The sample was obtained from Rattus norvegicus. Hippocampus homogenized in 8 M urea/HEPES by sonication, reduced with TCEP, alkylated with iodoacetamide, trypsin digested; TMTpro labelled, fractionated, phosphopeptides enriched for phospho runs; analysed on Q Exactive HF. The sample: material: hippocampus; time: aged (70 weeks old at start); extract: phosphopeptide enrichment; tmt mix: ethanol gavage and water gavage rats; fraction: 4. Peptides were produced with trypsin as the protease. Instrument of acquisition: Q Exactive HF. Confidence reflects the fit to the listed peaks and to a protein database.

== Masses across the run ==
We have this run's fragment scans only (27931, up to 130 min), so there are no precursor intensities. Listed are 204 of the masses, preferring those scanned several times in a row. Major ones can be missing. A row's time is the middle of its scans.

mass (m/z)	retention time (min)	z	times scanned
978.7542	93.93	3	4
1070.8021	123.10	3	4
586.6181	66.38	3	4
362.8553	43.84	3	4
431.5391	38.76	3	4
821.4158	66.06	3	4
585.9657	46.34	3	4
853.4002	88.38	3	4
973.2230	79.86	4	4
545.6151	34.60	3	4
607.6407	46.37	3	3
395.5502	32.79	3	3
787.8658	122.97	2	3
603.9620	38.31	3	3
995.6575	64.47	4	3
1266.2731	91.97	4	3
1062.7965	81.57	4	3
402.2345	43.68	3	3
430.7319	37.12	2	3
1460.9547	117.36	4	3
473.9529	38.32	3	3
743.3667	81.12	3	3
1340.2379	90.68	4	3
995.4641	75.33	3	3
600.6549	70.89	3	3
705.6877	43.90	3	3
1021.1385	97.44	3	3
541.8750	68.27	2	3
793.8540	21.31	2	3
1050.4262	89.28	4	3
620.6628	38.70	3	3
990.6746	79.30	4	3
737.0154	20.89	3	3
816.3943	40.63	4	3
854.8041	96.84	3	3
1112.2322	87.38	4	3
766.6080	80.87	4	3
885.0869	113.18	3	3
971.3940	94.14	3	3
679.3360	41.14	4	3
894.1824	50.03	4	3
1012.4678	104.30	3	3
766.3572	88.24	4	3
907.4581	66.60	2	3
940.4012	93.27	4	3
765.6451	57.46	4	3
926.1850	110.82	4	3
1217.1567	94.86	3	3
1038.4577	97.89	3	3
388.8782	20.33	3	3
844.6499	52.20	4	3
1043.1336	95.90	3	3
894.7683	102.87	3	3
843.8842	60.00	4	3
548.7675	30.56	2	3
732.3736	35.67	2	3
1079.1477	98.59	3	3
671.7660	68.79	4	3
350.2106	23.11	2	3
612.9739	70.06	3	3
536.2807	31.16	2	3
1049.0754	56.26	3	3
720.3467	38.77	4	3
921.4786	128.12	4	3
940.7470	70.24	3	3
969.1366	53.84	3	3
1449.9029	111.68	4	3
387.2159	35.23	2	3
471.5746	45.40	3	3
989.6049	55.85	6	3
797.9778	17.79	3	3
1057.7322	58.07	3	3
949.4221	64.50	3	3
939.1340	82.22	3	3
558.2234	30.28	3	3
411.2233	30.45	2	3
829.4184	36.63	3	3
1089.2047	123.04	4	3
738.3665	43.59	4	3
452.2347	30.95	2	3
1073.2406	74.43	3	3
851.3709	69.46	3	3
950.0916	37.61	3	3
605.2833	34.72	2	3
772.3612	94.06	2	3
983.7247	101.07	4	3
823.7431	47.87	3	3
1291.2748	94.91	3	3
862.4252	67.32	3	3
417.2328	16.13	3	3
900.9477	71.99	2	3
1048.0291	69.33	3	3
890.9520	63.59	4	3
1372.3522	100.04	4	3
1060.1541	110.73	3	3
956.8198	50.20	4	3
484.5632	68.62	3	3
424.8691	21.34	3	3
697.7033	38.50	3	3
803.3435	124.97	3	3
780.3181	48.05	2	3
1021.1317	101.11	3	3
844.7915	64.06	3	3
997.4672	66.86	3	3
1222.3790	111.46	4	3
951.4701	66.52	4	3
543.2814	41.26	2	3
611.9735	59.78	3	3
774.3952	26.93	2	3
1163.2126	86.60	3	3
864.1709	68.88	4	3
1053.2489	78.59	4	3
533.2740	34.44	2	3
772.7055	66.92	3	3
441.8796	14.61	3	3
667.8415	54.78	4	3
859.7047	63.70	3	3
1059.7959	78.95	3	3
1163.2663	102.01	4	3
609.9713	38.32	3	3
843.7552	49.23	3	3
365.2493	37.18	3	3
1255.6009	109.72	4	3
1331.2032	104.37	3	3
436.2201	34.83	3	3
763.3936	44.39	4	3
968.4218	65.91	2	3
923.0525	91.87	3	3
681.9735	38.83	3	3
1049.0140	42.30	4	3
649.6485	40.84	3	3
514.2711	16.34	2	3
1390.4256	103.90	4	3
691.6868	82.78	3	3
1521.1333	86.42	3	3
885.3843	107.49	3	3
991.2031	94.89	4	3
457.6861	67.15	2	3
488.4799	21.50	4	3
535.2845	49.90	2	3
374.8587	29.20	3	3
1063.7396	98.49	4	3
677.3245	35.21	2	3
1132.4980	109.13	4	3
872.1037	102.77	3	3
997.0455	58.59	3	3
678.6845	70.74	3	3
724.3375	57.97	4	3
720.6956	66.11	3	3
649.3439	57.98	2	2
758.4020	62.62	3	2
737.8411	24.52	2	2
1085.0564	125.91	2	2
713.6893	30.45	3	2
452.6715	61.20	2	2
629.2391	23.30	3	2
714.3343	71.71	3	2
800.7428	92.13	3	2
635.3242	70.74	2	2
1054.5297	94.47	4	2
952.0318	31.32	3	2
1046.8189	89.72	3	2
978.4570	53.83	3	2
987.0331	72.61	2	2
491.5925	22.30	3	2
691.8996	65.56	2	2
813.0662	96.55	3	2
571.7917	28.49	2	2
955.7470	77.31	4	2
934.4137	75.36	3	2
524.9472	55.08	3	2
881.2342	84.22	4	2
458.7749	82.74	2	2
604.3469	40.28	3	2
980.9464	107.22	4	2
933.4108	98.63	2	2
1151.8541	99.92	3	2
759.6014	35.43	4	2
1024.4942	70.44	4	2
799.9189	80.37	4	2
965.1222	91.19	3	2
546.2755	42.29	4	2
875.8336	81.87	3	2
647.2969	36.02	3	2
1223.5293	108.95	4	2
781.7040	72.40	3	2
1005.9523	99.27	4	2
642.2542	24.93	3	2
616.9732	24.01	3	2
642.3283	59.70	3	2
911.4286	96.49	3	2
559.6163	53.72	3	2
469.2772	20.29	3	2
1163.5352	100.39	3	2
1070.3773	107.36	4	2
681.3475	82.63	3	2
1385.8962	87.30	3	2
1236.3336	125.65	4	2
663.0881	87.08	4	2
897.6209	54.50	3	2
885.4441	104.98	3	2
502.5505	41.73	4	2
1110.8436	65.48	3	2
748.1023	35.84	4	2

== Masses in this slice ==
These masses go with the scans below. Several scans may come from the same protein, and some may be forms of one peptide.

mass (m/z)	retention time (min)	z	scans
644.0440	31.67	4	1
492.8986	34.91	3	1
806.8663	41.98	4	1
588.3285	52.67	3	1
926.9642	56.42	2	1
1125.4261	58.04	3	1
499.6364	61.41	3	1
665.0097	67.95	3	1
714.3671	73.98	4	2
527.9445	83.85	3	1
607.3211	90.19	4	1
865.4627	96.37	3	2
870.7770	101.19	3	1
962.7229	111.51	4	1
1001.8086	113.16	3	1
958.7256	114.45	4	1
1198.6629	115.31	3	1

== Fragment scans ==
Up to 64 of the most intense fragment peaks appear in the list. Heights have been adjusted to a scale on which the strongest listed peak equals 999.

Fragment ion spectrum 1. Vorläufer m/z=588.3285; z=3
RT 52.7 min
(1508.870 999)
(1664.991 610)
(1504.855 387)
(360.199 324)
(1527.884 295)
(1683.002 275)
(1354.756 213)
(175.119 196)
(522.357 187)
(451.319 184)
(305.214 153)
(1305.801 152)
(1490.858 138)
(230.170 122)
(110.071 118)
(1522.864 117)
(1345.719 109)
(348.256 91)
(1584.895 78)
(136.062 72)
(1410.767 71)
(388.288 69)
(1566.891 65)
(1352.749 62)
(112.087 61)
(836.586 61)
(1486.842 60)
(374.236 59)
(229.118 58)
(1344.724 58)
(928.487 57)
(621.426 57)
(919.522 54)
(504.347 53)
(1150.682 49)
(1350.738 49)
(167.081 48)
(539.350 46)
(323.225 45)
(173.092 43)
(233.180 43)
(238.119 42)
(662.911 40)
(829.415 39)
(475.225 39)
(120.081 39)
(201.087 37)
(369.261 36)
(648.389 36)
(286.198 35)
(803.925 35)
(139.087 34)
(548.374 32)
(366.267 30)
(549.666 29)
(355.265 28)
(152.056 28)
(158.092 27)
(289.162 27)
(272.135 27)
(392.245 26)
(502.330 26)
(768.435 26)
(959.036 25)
Marked peaks:
175.12  y1
289.16  y2
360.20  y3
475.23  y4
238.12  y4++
369.26  b1++
836.59  b2
158.09  y1-NH3
272.14  y2-NH3
829.42  y8-H3PO4
928.49  y9-H3PO4
539.35  b5-H3PO4++
1305.80  b7-H3PO4
112.09  immonium R-NH3
305.21  cleaved tag
Proposed peptide: (+304.21)-K(+304.21)VTGT(+79.97)LDANR - likely; alternatively (+304.21)-K(+304.21)VT(+79.97)GTLDANR - long shot
Same sequence; the site is what is uncertain.

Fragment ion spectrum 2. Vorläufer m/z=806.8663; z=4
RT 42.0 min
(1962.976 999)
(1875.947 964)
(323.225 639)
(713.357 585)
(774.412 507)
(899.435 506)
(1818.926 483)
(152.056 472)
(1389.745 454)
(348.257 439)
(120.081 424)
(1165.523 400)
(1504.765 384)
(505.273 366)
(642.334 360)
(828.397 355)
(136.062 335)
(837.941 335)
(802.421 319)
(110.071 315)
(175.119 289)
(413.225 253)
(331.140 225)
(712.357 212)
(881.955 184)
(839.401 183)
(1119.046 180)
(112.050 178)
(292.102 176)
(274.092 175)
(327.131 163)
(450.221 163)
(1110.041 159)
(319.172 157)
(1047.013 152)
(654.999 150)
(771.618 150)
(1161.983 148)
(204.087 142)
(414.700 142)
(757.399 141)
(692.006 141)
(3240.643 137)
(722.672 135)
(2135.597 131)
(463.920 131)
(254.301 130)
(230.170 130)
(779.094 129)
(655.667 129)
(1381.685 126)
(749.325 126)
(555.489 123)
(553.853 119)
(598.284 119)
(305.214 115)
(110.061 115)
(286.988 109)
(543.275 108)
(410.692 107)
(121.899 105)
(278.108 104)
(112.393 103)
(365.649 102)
Marked peaks:
175.12  y1
319.17  y3
505.27  y5
642.33  y6
828.40  y8
414.70  y8++
899.44  y9
450.22  y9++
543.28  y11++
110.07  immonium H
305.21  cleaved tag
Proposed peptide: (+304.21)-TS(+79.97)PADHGGSVGSESGGSAVDSVAGEHSVSGR - toss-up; alternatively (+304.21)-T(+79.97)SPADHGGSVGSESGGSAVDSVAGEHSVSGR - long shot
Same sequence; the site is what is uncertain.

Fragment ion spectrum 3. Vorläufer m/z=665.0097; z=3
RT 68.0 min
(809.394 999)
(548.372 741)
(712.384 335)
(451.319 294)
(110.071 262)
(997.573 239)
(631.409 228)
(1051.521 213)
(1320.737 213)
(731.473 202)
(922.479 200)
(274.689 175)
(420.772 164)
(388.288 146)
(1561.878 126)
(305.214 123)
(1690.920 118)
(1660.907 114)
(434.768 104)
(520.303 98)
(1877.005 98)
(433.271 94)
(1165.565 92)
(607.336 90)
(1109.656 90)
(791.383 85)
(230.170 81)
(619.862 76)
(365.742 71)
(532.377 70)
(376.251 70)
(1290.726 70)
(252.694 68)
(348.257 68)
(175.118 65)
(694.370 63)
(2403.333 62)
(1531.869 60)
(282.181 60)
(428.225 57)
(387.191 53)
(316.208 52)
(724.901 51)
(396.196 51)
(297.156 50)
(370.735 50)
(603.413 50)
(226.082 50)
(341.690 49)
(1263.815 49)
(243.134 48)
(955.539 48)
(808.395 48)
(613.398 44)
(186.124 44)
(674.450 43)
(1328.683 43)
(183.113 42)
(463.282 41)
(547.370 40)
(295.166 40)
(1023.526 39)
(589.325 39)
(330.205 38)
Marked peaks:
451.32  y1
548.37  y2
274.69  y2++
376.25  b1
433.27  b2
520.30  b3
607.34  b4
694.37  b5
809.39  b6
922.48  b7
1051.52  b8
1165.57  b9
631.41  y3-H3PO4
316.21  y3-H3PO4++
365.74  y4-H3PO4++
589.33  b4-H2O
791.38  b6-H2O
348.26  a1
1023.53  a8
243.13  internal LE
305.21  cleaved tag
Proposed peptide: (+304.21)-AGSSSDLENVT(+79.97)PK(+304.21) - near certain

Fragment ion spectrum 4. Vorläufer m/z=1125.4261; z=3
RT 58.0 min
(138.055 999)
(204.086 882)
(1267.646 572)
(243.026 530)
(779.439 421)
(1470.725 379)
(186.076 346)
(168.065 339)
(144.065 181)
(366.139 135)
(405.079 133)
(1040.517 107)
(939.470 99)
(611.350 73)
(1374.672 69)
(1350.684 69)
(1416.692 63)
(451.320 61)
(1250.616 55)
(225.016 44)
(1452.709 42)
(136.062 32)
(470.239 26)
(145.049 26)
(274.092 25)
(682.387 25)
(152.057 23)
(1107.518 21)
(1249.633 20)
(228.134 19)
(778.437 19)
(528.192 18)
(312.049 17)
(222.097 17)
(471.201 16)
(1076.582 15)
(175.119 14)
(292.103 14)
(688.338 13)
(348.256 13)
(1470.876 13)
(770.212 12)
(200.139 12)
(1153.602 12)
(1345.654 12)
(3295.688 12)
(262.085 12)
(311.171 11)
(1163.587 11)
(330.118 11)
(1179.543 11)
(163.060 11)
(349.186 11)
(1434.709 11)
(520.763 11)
Marked peaks: no assignments
Proposed peptide: none found

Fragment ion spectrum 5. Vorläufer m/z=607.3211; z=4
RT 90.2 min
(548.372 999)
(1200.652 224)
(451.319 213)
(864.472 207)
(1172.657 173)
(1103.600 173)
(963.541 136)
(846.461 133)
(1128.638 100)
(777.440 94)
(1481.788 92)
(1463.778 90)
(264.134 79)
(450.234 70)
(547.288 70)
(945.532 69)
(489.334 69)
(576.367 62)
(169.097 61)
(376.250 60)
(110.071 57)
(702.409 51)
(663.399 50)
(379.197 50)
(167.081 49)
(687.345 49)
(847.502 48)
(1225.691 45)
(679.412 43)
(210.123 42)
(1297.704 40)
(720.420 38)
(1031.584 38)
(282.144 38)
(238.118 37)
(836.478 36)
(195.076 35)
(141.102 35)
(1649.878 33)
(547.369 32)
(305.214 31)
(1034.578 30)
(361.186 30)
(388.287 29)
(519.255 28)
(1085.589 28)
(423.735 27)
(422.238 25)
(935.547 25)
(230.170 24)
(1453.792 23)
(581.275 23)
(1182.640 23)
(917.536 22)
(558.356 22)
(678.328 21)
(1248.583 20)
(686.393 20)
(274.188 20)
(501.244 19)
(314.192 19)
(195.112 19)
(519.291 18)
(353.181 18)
Marked peaks:
451.32  y1
548.37  y2
679.41  y3
847.50  y5
1031.58  y7
1128.64  y8
1225.69  y9
376.25  b1
489.33  b2
576.37  b3
663.40  b4
720.42  b5
777.44  b6
864.47  b7
963.54  b8
1034.58  b9
558.36  b3-H2O
702.41  b5-H2O
846.46  b7-H2O
945.53  b8-H2O
1103.60  b10-H3PO4
1200.65  b11-H3PO4
1297.70  b12-H3PO4
1481.79  b14-H3PO4
1649.88  b16-H3PO4
836.48  a7
935.55  a8
141.10  internal PA-CO
169.10  internal PA
195.11  internal PP
264.13  internal PPS-H2O
282.14  internal PPS
353.18  internal PSPA
379.20  internal PPPS
450.23  internal PPSPA
547.29  internal PPPSPA
581.28  internal PPSPAM
305.21  cleaved tag
Proposed peptide: (+304.21)-ALSSGGSVAS(+79.97)PPPSPAMPK(+304.21) - near certain

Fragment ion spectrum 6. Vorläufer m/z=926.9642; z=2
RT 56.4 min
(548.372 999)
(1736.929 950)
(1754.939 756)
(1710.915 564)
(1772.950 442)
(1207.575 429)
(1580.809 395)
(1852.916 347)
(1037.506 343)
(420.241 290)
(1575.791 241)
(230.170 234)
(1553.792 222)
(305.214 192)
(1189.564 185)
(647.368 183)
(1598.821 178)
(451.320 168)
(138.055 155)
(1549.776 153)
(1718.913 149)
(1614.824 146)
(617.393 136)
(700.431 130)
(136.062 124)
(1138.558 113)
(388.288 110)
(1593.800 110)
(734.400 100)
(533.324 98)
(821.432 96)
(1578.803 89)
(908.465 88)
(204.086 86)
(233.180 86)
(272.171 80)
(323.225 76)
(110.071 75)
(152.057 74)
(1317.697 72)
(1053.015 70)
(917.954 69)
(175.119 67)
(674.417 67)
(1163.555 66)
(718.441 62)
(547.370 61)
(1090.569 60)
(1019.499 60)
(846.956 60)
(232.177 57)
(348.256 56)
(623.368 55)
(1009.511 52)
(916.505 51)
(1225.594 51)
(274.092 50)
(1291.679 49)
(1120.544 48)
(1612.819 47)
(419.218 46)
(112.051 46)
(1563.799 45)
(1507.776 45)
Marked peaks:
451.32  y1
548.37  y2
420.24  b1
533.32  b2
647.37  b3
734.40  b4
821.43  b5
908.47  b6
1037.51  b7
1138.56  b8
617.39  y3-H3PO4
718.44  y4-H3PO4
1019.50  b7-H2O
1120.54  b8-H2O
1207.58  b9-H3PO4
1009.51  a7
917.95  p-H2O++
1852.92  p
305.21  cleaved tag
Proposed peptide: (+304.21)-DLNSSSETS(+79.97)PK(+304.21) - near certain

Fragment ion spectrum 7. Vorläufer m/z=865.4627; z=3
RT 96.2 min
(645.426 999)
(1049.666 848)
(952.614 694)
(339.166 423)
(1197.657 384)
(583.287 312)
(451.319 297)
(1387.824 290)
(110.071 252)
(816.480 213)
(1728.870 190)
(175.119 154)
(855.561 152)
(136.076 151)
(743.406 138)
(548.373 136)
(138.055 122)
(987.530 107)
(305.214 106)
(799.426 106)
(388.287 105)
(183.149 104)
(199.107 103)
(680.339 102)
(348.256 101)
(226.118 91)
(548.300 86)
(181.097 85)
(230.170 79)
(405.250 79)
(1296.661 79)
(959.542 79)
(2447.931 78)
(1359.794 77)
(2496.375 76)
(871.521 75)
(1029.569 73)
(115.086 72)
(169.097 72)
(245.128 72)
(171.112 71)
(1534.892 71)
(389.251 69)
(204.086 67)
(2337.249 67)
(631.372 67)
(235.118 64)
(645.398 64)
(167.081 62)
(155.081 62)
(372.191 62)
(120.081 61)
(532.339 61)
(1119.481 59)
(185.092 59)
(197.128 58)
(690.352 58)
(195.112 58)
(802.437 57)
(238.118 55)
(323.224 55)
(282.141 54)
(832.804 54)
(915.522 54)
Marked peaks:
175.12  y1
389.25  y3
802.44  y7
915.52  y8
1029.57  y9
1197.66  y11
372.19  b3++
1296.66  b9
645.40  b3-H3PO4
690.35  b10-H2O++
832.80  p-H3PO4+++
305.21  cleaved tag
Proposed peptide: (+304.21)-TRT(+79.97)PASINATPANINLADLTR - likely; alternatively (+304.21)-T(+79.97)RTPASINATPANINLADLTR - long shot; alternatively (+304.21)-TRTPAS(+79.97)INATPANINLADLTR - long shot
Same sequence; the site is what is uncertain.

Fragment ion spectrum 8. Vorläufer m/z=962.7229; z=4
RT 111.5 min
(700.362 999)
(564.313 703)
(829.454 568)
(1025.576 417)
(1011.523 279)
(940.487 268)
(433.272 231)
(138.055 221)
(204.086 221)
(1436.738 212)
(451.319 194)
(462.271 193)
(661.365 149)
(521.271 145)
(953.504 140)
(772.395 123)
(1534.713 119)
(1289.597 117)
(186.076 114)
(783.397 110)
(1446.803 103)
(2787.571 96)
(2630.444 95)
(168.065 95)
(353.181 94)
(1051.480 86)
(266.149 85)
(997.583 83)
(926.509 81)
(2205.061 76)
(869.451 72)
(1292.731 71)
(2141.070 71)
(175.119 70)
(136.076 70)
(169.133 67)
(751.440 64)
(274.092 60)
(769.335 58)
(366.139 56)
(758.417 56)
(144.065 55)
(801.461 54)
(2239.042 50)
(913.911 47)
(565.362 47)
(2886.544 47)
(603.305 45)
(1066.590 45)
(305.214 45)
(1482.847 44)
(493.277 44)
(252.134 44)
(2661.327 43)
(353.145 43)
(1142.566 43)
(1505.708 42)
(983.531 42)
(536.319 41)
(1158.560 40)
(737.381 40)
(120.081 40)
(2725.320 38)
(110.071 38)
Marked peaks:
175.12  y1
603.31  y5
700.36  y6
1051.48  y9
1534.71  y14
433.27  b2
564.31  b3
661.37  b4
758.42  b5
829.45  b6
926.51  b7
1025.58  b8
783.40  y7-H3PO4
953.50  y9-H3PO4
1066.59  y10-H3PO4
1436.74  y14-H3PO4
2205.06  y22-H3PO4
2239.04  y22-CH4SO
2725.32  y28-H3PO4
536.32  a3
801.46  a6
997.58  a8
252.13  internal PPG
266.15  internal PPA
353.18  internal PPGT
462.27  internal PPAPV
521.27  internal PPGTPA
305.21  cleaved tag
Proposed peptide: (+304.21)-GAMPPAPVPPGTPAPPGPAAMM(+15.99)PDGTLGLT(+79.97)PPTTER - toss-up; alternatively (+304.21)-GAMPPAPVPPGTPAPPGPAAM(+15.99)MPDGTLGLT(+79.97)PPTTER - toss-up
Same sequence; the site is what is uncertain.

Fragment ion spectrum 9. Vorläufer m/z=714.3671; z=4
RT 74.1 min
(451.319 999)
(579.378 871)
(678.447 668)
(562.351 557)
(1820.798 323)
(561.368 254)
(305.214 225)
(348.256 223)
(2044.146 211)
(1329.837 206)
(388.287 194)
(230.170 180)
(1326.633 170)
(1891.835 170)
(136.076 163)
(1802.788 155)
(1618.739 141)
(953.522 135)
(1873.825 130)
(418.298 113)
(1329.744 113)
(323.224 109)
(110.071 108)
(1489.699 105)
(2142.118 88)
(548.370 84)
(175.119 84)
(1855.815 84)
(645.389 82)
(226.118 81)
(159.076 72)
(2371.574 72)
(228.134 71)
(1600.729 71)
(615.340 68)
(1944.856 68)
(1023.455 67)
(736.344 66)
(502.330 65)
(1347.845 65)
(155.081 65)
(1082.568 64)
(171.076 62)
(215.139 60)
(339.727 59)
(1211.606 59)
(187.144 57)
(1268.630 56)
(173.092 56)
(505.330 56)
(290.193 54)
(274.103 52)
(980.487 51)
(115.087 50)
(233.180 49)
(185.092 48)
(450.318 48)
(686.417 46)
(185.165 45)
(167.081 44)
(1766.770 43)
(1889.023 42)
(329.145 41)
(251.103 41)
Marked peaks:
451.32  y1
579.38  y2
290.19  y2++
678.45  y3
339.73  y3++
159.08  b2
953.52  b7
1082.57  b8
1211.61  b9
1326.63  b10
1489.70  b11
1618.74  b12
1820.80  b14
1891.84  b15
561.37  y2-H2O
562.35  y2-NH3
329.15  b4-H2O
736.34  b11-H2O++
1600.73  b12-H2O
1802.79  b14-H2O
1873.83  b15-H2O
1944.86  b16-H2O
1023.46  b17-H2O++
155.08  internal AT-H2O
173.09  internal AT
187.14  internal TI-CO
215.14  internal TI
228.13  internal VQ
274.10  internal SDA
136.08  immonium Y
305.21  cleaved tag
Proposed peptide: TGSTSSK(+304.21)EEDYESDAATIVQK(+304.21) - near certain

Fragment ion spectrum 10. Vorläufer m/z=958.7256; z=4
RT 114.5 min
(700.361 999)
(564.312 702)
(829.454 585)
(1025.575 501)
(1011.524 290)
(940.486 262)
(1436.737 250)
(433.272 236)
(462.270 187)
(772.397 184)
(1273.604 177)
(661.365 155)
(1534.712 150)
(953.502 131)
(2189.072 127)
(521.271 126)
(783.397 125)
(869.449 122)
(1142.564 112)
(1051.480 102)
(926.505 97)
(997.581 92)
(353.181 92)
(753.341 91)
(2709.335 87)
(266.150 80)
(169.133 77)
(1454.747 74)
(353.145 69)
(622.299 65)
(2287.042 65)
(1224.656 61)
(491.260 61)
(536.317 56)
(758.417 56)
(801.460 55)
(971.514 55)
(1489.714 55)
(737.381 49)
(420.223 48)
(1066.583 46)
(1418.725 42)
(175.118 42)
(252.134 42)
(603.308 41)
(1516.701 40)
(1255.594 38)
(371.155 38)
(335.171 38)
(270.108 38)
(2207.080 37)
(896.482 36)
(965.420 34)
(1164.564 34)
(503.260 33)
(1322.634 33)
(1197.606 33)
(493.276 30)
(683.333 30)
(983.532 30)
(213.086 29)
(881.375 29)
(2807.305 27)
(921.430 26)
Marked peaks:
175.12  y1
603.31  y5
700.36  y6
881.38  y7
1051.48  y9
1164.56  y10
1322.63  y12
1534.71  y14
2287.04  y22
2807.31  y28
433.27  b2
564.31  b3
661.37  b4
758.42  b5
829.45  b6
926.51  b7
1025.58  b8
683.33  y6-NH3
783.40  y7-H3PO4
896.48  y8-H3PO4
953.50  y9-H3PO4
1066.58  y10-H3PO4
1224.66  y12-H3PO4
1436.74  y14-H3PO4
1516.70  y14-H2O
2189.07  y22-H3PO4
2709.34  y28-H3PO4
536.32  a3
801.46  a6
997.58  a8
213.09  internal PD
252.13  internal PPG
266.15  internal PPA
270.11  internal PDG
353.18  internal PPGT
371.16  internal PDGT
420.22  internal PAPPG
462.27  internal PPAPV
491.26  internal PPGPAA
521.27  internal PPGTPA
Proposed peptide: (+304.21)-GAMPPAPVPPGTPAPPGPAAMMPDGTLGLT(+79.97)PPTTER - very likely

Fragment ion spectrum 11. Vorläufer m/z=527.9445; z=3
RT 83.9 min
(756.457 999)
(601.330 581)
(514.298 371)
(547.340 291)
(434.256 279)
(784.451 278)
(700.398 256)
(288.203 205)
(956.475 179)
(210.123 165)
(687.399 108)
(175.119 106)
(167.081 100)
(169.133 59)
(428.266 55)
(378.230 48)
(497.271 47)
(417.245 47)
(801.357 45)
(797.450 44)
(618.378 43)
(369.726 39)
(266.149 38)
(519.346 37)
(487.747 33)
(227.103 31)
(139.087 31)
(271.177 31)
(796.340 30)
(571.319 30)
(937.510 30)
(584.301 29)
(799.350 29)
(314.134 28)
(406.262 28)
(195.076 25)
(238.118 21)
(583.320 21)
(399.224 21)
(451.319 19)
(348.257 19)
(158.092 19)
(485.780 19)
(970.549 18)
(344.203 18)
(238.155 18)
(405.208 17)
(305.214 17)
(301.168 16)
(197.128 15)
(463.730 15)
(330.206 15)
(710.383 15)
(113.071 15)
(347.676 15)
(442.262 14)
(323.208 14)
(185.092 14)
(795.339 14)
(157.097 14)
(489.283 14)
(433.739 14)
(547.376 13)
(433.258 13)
Marked peaks:
175.12  y1
288.20  y2
417.25  y3
514.30  y4
601.33  y5
301.17  y5++
700.40  y6
797.45  y7
434.26  b1
547.34  b2
618.38  b3
158.09  y1-NH3
271.18  y2-NH3
497.27  y4-NH3
583.32  y5-H2O
584.30  y5-NH3
433.74  y8-H3PO4++
937.51  y9-H3PO4
687.40  b4-H3PO4
784.45  b5-H3PO4
970.55  b7-H3PO4
406.26  a1
519.35  a2
157.10  internal SP-CO
167.08  internal SP-H2O
169.13  internal PV-CO
185.09  internal SP
197.13  internal PV
227.10  internal PE
314.13  internal SPE
305.21  cleaved tag
Proposed peptide: (+304.21)-ELAS(+79.97)PVSPELR - near certain

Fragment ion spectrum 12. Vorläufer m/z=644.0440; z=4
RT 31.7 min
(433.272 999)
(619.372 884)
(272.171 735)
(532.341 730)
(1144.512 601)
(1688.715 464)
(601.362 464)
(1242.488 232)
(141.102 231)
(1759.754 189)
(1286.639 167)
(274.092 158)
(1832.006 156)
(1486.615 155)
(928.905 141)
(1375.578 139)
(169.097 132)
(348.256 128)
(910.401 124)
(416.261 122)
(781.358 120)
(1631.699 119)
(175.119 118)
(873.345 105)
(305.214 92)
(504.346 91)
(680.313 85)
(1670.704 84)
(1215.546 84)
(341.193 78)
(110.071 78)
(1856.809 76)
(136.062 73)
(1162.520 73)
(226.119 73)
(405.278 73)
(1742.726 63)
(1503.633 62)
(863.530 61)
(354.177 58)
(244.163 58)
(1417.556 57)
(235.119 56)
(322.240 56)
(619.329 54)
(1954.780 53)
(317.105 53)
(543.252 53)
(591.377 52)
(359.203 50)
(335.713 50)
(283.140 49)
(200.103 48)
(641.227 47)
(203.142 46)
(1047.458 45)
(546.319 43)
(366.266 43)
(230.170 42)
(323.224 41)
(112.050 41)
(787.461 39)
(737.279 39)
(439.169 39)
Marked peaks:
175.12  y1
272.17  y2
439.17  y3
641.23  y5
1242.49  y10
737.28  y12++
1954.78  y18
433.27  b1
532.34  b2
619.37  b3
787.46  b5
341.19  y3-H3PO4
543.25  y5-H3PO4
680.31  y6-H3PO4
781.36  y7-H3PO4
910.40  y8-H3PO4
1047.46  y9-H3PO4
1144.51  y10-H3PO4
1215.55  y11-H3PO4
1375.58  y12-H3PO4
1503.63  y13-H3PO4
1631.70  y15-H3PO4
1688.72  y16-H3PO4
1759.75  y17-H3PO4
1856.81  y18-H3PO4
928.91  y18-H3PO4++
601.36  b3-H2O
405.28  a1
504.35  a2
591.38  a3
141.10  internal PA-CO
169.10  internal PA
200.10  internal AQ
226.12  internal PAG
235.12  internal PH
283.14  internal PAGG
354.18  internal PAGGA
110.07  immonium H
305.21  cleaved tag
Proposed peptide: (+304.21)-QVSPAGGAQC(+57.02)APHETHSDS(+79.97)PR - likely; alternatively (+304.21)-QVSPAGGAQC(+57.02)APHETHS(+79.97)DSPR - long shot
Same sequence; the site is what is uncertain.

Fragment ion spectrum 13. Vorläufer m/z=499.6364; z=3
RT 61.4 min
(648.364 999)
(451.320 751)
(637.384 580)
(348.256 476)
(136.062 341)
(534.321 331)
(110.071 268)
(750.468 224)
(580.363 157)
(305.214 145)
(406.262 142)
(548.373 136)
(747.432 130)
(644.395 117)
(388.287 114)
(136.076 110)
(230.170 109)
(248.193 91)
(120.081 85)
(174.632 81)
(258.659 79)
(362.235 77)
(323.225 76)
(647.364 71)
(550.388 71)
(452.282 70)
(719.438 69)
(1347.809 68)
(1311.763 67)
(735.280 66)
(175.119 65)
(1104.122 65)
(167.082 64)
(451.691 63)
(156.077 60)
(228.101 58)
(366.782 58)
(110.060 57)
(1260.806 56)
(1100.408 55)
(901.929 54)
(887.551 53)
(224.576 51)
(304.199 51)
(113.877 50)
Marked peaks:
451.32  y1
580.36  y2
637.38  y3
750.47  y4
406.26  b1
534.32  b2
648.36  b3
747.43  b4
719.44  a4
305.21  cleaved tag
Proposed peptide: (+304.21)-TQNVLGEK(+304.21) - near certain

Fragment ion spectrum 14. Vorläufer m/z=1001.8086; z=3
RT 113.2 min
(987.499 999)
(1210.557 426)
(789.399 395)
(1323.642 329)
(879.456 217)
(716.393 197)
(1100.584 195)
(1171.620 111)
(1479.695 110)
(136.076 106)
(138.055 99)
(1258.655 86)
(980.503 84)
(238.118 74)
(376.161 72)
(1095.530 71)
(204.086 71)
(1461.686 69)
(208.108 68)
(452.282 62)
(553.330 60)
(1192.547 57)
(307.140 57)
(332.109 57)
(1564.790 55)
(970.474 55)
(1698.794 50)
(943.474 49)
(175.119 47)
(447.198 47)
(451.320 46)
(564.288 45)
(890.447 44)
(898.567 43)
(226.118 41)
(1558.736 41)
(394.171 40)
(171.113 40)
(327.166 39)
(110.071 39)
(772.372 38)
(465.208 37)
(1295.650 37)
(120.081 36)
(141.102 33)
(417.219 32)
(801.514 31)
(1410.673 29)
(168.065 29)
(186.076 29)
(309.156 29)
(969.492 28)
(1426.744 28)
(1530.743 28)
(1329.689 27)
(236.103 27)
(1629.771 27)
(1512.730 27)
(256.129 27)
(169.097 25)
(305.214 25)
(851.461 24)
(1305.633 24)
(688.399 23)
Marked peaks:
175.12  y1
417.22  y3
564.29  y4
789.40  y6
890.45  y7
987.50  y8
1100.58  y9
1171.62  y10
1258.66  y11
1329.69  y12
1426.74  y13
452.28  b1
553.33  b2
716.39  b3
879.46  b4
980.50  b5
1095.53  b6
1210.56  b7
1323.64  b8
1410.67  b9
772.37  y6-NH3
969.49  y8-H2O
970.47  y8-NH3
1192.55  b7-H2O
1305.63  b8-H2O
1479.70  b10-H3PO4
688.40  a3
851.46  a4
1295.65  a8
141.10  internal PA-CO
169.10  internal PA
226.12  internal PQ
238.12  internal PAS-H2O
256.13  internal PAS
309.16  internal TPQ-H2O
327.17  internal TPQ
332.11  internal TDD
120.08  immonium F
136.08  immonium Y
305.21  cleaved tag
Proposed peptide: (+304.21)-FTYYTDDLSS(+79.97)PASALPTPQFNQR - near certain

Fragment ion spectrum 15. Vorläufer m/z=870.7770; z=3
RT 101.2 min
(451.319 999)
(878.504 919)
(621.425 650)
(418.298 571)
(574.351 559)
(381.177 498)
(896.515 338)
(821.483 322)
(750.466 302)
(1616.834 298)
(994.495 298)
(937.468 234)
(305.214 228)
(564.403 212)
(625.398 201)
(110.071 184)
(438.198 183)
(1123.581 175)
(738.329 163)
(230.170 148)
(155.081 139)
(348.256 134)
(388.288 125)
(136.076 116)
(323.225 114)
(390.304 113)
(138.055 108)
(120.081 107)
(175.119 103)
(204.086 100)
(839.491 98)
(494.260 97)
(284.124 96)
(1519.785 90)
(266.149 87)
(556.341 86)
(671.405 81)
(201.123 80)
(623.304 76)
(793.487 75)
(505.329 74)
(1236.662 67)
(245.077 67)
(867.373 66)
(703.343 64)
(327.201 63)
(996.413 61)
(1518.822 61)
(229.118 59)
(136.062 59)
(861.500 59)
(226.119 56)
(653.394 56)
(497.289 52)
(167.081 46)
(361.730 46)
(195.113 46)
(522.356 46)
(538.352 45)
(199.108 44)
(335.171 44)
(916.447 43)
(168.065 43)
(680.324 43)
Marked peaks:
451.32  y1
564.40  y2
621.43  y3
750.47  y4
1123.58  y7
1236.66  y8
1519.79  y11
1616.83  y12
418.30  b1
505.33  b2
937.47  b6
994.50  b7
861.50  y5-H2O
574.35  b3-H3PO4
671.41  b4-H3PO4
839.49  b6-H3PO4
896.52  b7-H3PO4
1518.82  b13-H3PO4
390.30  a1
155.08  internal GP
195.11  internal PP
201.12  internal DL-CO
226.12  internal PAG
229.12  internal DL
245.08  internal ED
266.15  internal PPA
284.12  internal PAD
381.18  internal PPAD
494.26  internal PPADL
623.30  internal PPADLE
305.21  cleaved tag
Proposed peptide: (+304.21)-ISS(+79.97)PPAGPPADLEDEEGLK(+304.21) - near certain

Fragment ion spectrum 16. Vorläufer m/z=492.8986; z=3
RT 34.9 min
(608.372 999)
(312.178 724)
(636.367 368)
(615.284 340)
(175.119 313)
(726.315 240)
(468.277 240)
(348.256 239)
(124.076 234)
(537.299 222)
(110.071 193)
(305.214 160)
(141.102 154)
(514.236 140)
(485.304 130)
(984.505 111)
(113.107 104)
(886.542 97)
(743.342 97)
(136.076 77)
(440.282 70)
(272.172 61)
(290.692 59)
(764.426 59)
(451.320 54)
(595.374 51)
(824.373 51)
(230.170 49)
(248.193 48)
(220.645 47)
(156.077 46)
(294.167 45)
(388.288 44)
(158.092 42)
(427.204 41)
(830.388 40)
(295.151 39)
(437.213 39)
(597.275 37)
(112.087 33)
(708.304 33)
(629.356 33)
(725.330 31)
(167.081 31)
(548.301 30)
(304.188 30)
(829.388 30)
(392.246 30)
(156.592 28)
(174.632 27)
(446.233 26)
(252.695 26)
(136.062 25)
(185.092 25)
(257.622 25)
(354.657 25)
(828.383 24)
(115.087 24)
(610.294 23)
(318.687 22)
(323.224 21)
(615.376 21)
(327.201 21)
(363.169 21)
Marked peaks:
175.12  y1
312.18  y2
156.59  y2++
427.20  y3
514.24  y4
257.62  y4++
615.28  y5
743.34  y6
468.28  b1
158.09  y1-NH3
294.17  y2-H2O
295.15  y2-NH3
597.28  y5-H2O
725.33  y6-H2O
726.32  y6-NH3
363.17  y6-H2O++
537.30  b2-H3PO4
636.37  b3-H3PO4
764.43  b4-H3PO4
440.28  a1
110.07  immonium H
112.09  immonium R-NH3
136.08  immonium Y
305.21  cleaved tag
Proposed peptide: (+304.21)-YS(+79.97)VQTSDHR - near certain

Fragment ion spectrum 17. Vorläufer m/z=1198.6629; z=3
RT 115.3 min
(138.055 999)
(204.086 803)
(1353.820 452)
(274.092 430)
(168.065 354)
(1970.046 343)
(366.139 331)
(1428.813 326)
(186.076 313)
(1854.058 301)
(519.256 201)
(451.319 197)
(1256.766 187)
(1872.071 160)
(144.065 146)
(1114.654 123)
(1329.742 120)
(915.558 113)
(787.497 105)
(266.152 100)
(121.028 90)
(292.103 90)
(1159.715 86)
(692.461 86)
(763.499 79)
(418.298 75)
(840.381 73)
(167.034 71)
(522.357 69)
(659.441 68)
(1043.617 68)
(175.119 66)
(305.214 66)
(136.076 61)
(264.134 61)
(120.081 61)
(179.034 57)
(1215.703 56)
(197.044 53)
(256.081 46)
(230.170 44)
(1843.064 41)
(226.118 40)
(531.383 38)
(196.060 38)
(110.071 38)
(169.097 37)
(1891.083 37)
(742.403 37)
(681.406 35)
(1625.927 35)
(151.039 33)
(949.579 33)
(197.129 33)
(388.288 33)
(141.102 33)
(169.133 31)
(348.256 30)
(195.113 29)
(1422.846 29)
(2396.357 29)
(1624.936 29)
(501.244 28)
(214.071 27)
Marked peaks:
451.32  y1
522.36  y2
692.46  y4
763.50  y5
949.58  y6
1159.72  y8
1256.77  y9
1353.82  y10
1970.05  y16
418.30  b1
531.38  b2
659.44  b3
787.50  b4
915.56  b5
1043.62  b6
1114.65  b7
1215.70  b8
1329.74  b9
1428.81  b10
1624.94  b12
1422.85  y11-H3PO4
1872.07  b15-H2O
266.15  internal PPA
305.21  cleaved tag
1625.93  b12 isotope
Proposed peptide: (+304.21)-LLQQQQATNVPVPPAPSS(+79.97)PPPLWAGLAK(+304.21) - very likely; alternatively (+304.21)-LLQQQQATNVPVPPAPS(+79.97)SPPPLWAGLAK(+304.21) - long shot
Same sequence; the site is what is uncertain.

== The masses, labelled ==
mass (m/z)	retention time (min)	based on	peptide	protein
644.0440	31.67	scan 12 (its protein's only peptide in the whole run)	(+304.21)-QVSPAGGAQC(+57.02)APHETHSDS(+79.97)PR (site uncertain)	Mfsd6 (rests on one peptide)
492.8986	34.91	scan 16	(+304.21)-YS(+79.97)VQTSDHR	Fscn1
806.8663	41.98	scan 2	(+304.21)-TS(+79.97)PADHGGSVGSESGGSAVDSVAGEHSVSGR (uncertain)	Ubr4, if the peptide is right
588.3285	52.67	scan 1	(+304.21)-K(+304.21)VTGT(+79.97)LDANR (site uncertain)	Fscn1
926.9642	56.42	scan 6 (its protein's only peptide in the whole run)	(+304.21)-DLNSSSETS(+79.97)PK(+304.21)	Vrk3 (rests on one peptide)
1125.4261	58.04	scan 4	unlabelled	-
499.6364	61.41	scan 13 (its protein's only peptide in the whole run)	(+304.21)-TQNVLGEK(+304.21)	Rps3 (rests on one peptide)
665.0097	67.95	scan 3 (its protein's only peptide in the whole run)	(+304.21)-AGSSSDLENVT(+79.97)PK(+304.21)	Syt4 (rests on one peptide)
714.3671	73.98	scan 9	TGSTSSK(+304.21)EEDYESDAATIVQK(+304.21)	Ubr4
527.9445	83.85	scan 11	(+304.21)-ELAS(+79.97)PVSPELR	Ubr4
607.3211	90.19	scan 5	(+304.21)-ALSSGGSVAS(+79.97)PPPSPAMPK(+304.21)	Gigyf1
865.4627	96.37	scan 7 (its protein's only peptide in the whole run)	(+304.21)-TRT(+79.97)PASINATPANINLADLTR (site uncertain)	Supt6h (rests on one peptide)
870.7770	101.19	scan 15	(+304.21)-ISS(+79.97)PPAGPPADLEDEEGLK(+304.21)	Gigyf1
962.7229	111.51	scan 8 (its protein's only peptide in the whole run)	(+304.21)-GAMPPAPVPPGTPAPPGPAAMM(+15.99)PDGTLGLT(+79.97)PPTTER (site uncertain)	Nono (rests on one peptide)
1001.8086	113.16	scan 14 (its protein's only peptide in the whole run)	(+304.21)-FTYYTDDLSS(+79.97)PASALPTPQFNQR	Prickle1 (rests on one peptide)
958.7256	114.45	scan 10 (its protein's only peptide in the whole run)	(+304.21)-GAMPPAPVPPGTPAPPGPAAMMPDGTLGLT(+79.97)PPTTER	Nono (rests on one peptide)
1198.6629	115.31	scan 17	(+304.21)-LLQQQQATNVPVPPAPSS(+79.97)PPPLWAGLAK(+304.21) (site uncertain)	Gigyf1

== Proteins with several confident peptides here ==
- Scans 1 and 16: 2 peptides of Fascin (Fscn1, P85845). These scans cover residues 186-194 and 399-408 of its 493 residues.
- Scans 5, 15 and 17: 3 peptides of GRB10 interacting GYF protein 1 (Gigyf1, A0ABK0LD97). These scans cover residues 15-33, 453-471 and 780-807 of its 1088 residues.
- Scans 9 and 11: 2 peptides of E3 ubiquitin-protein ligase UBR4 (Ubr4, Q2TL32). These scans cover residues 175-185 and 360-380 of its 5194 residues. Scan 2 may belong here too.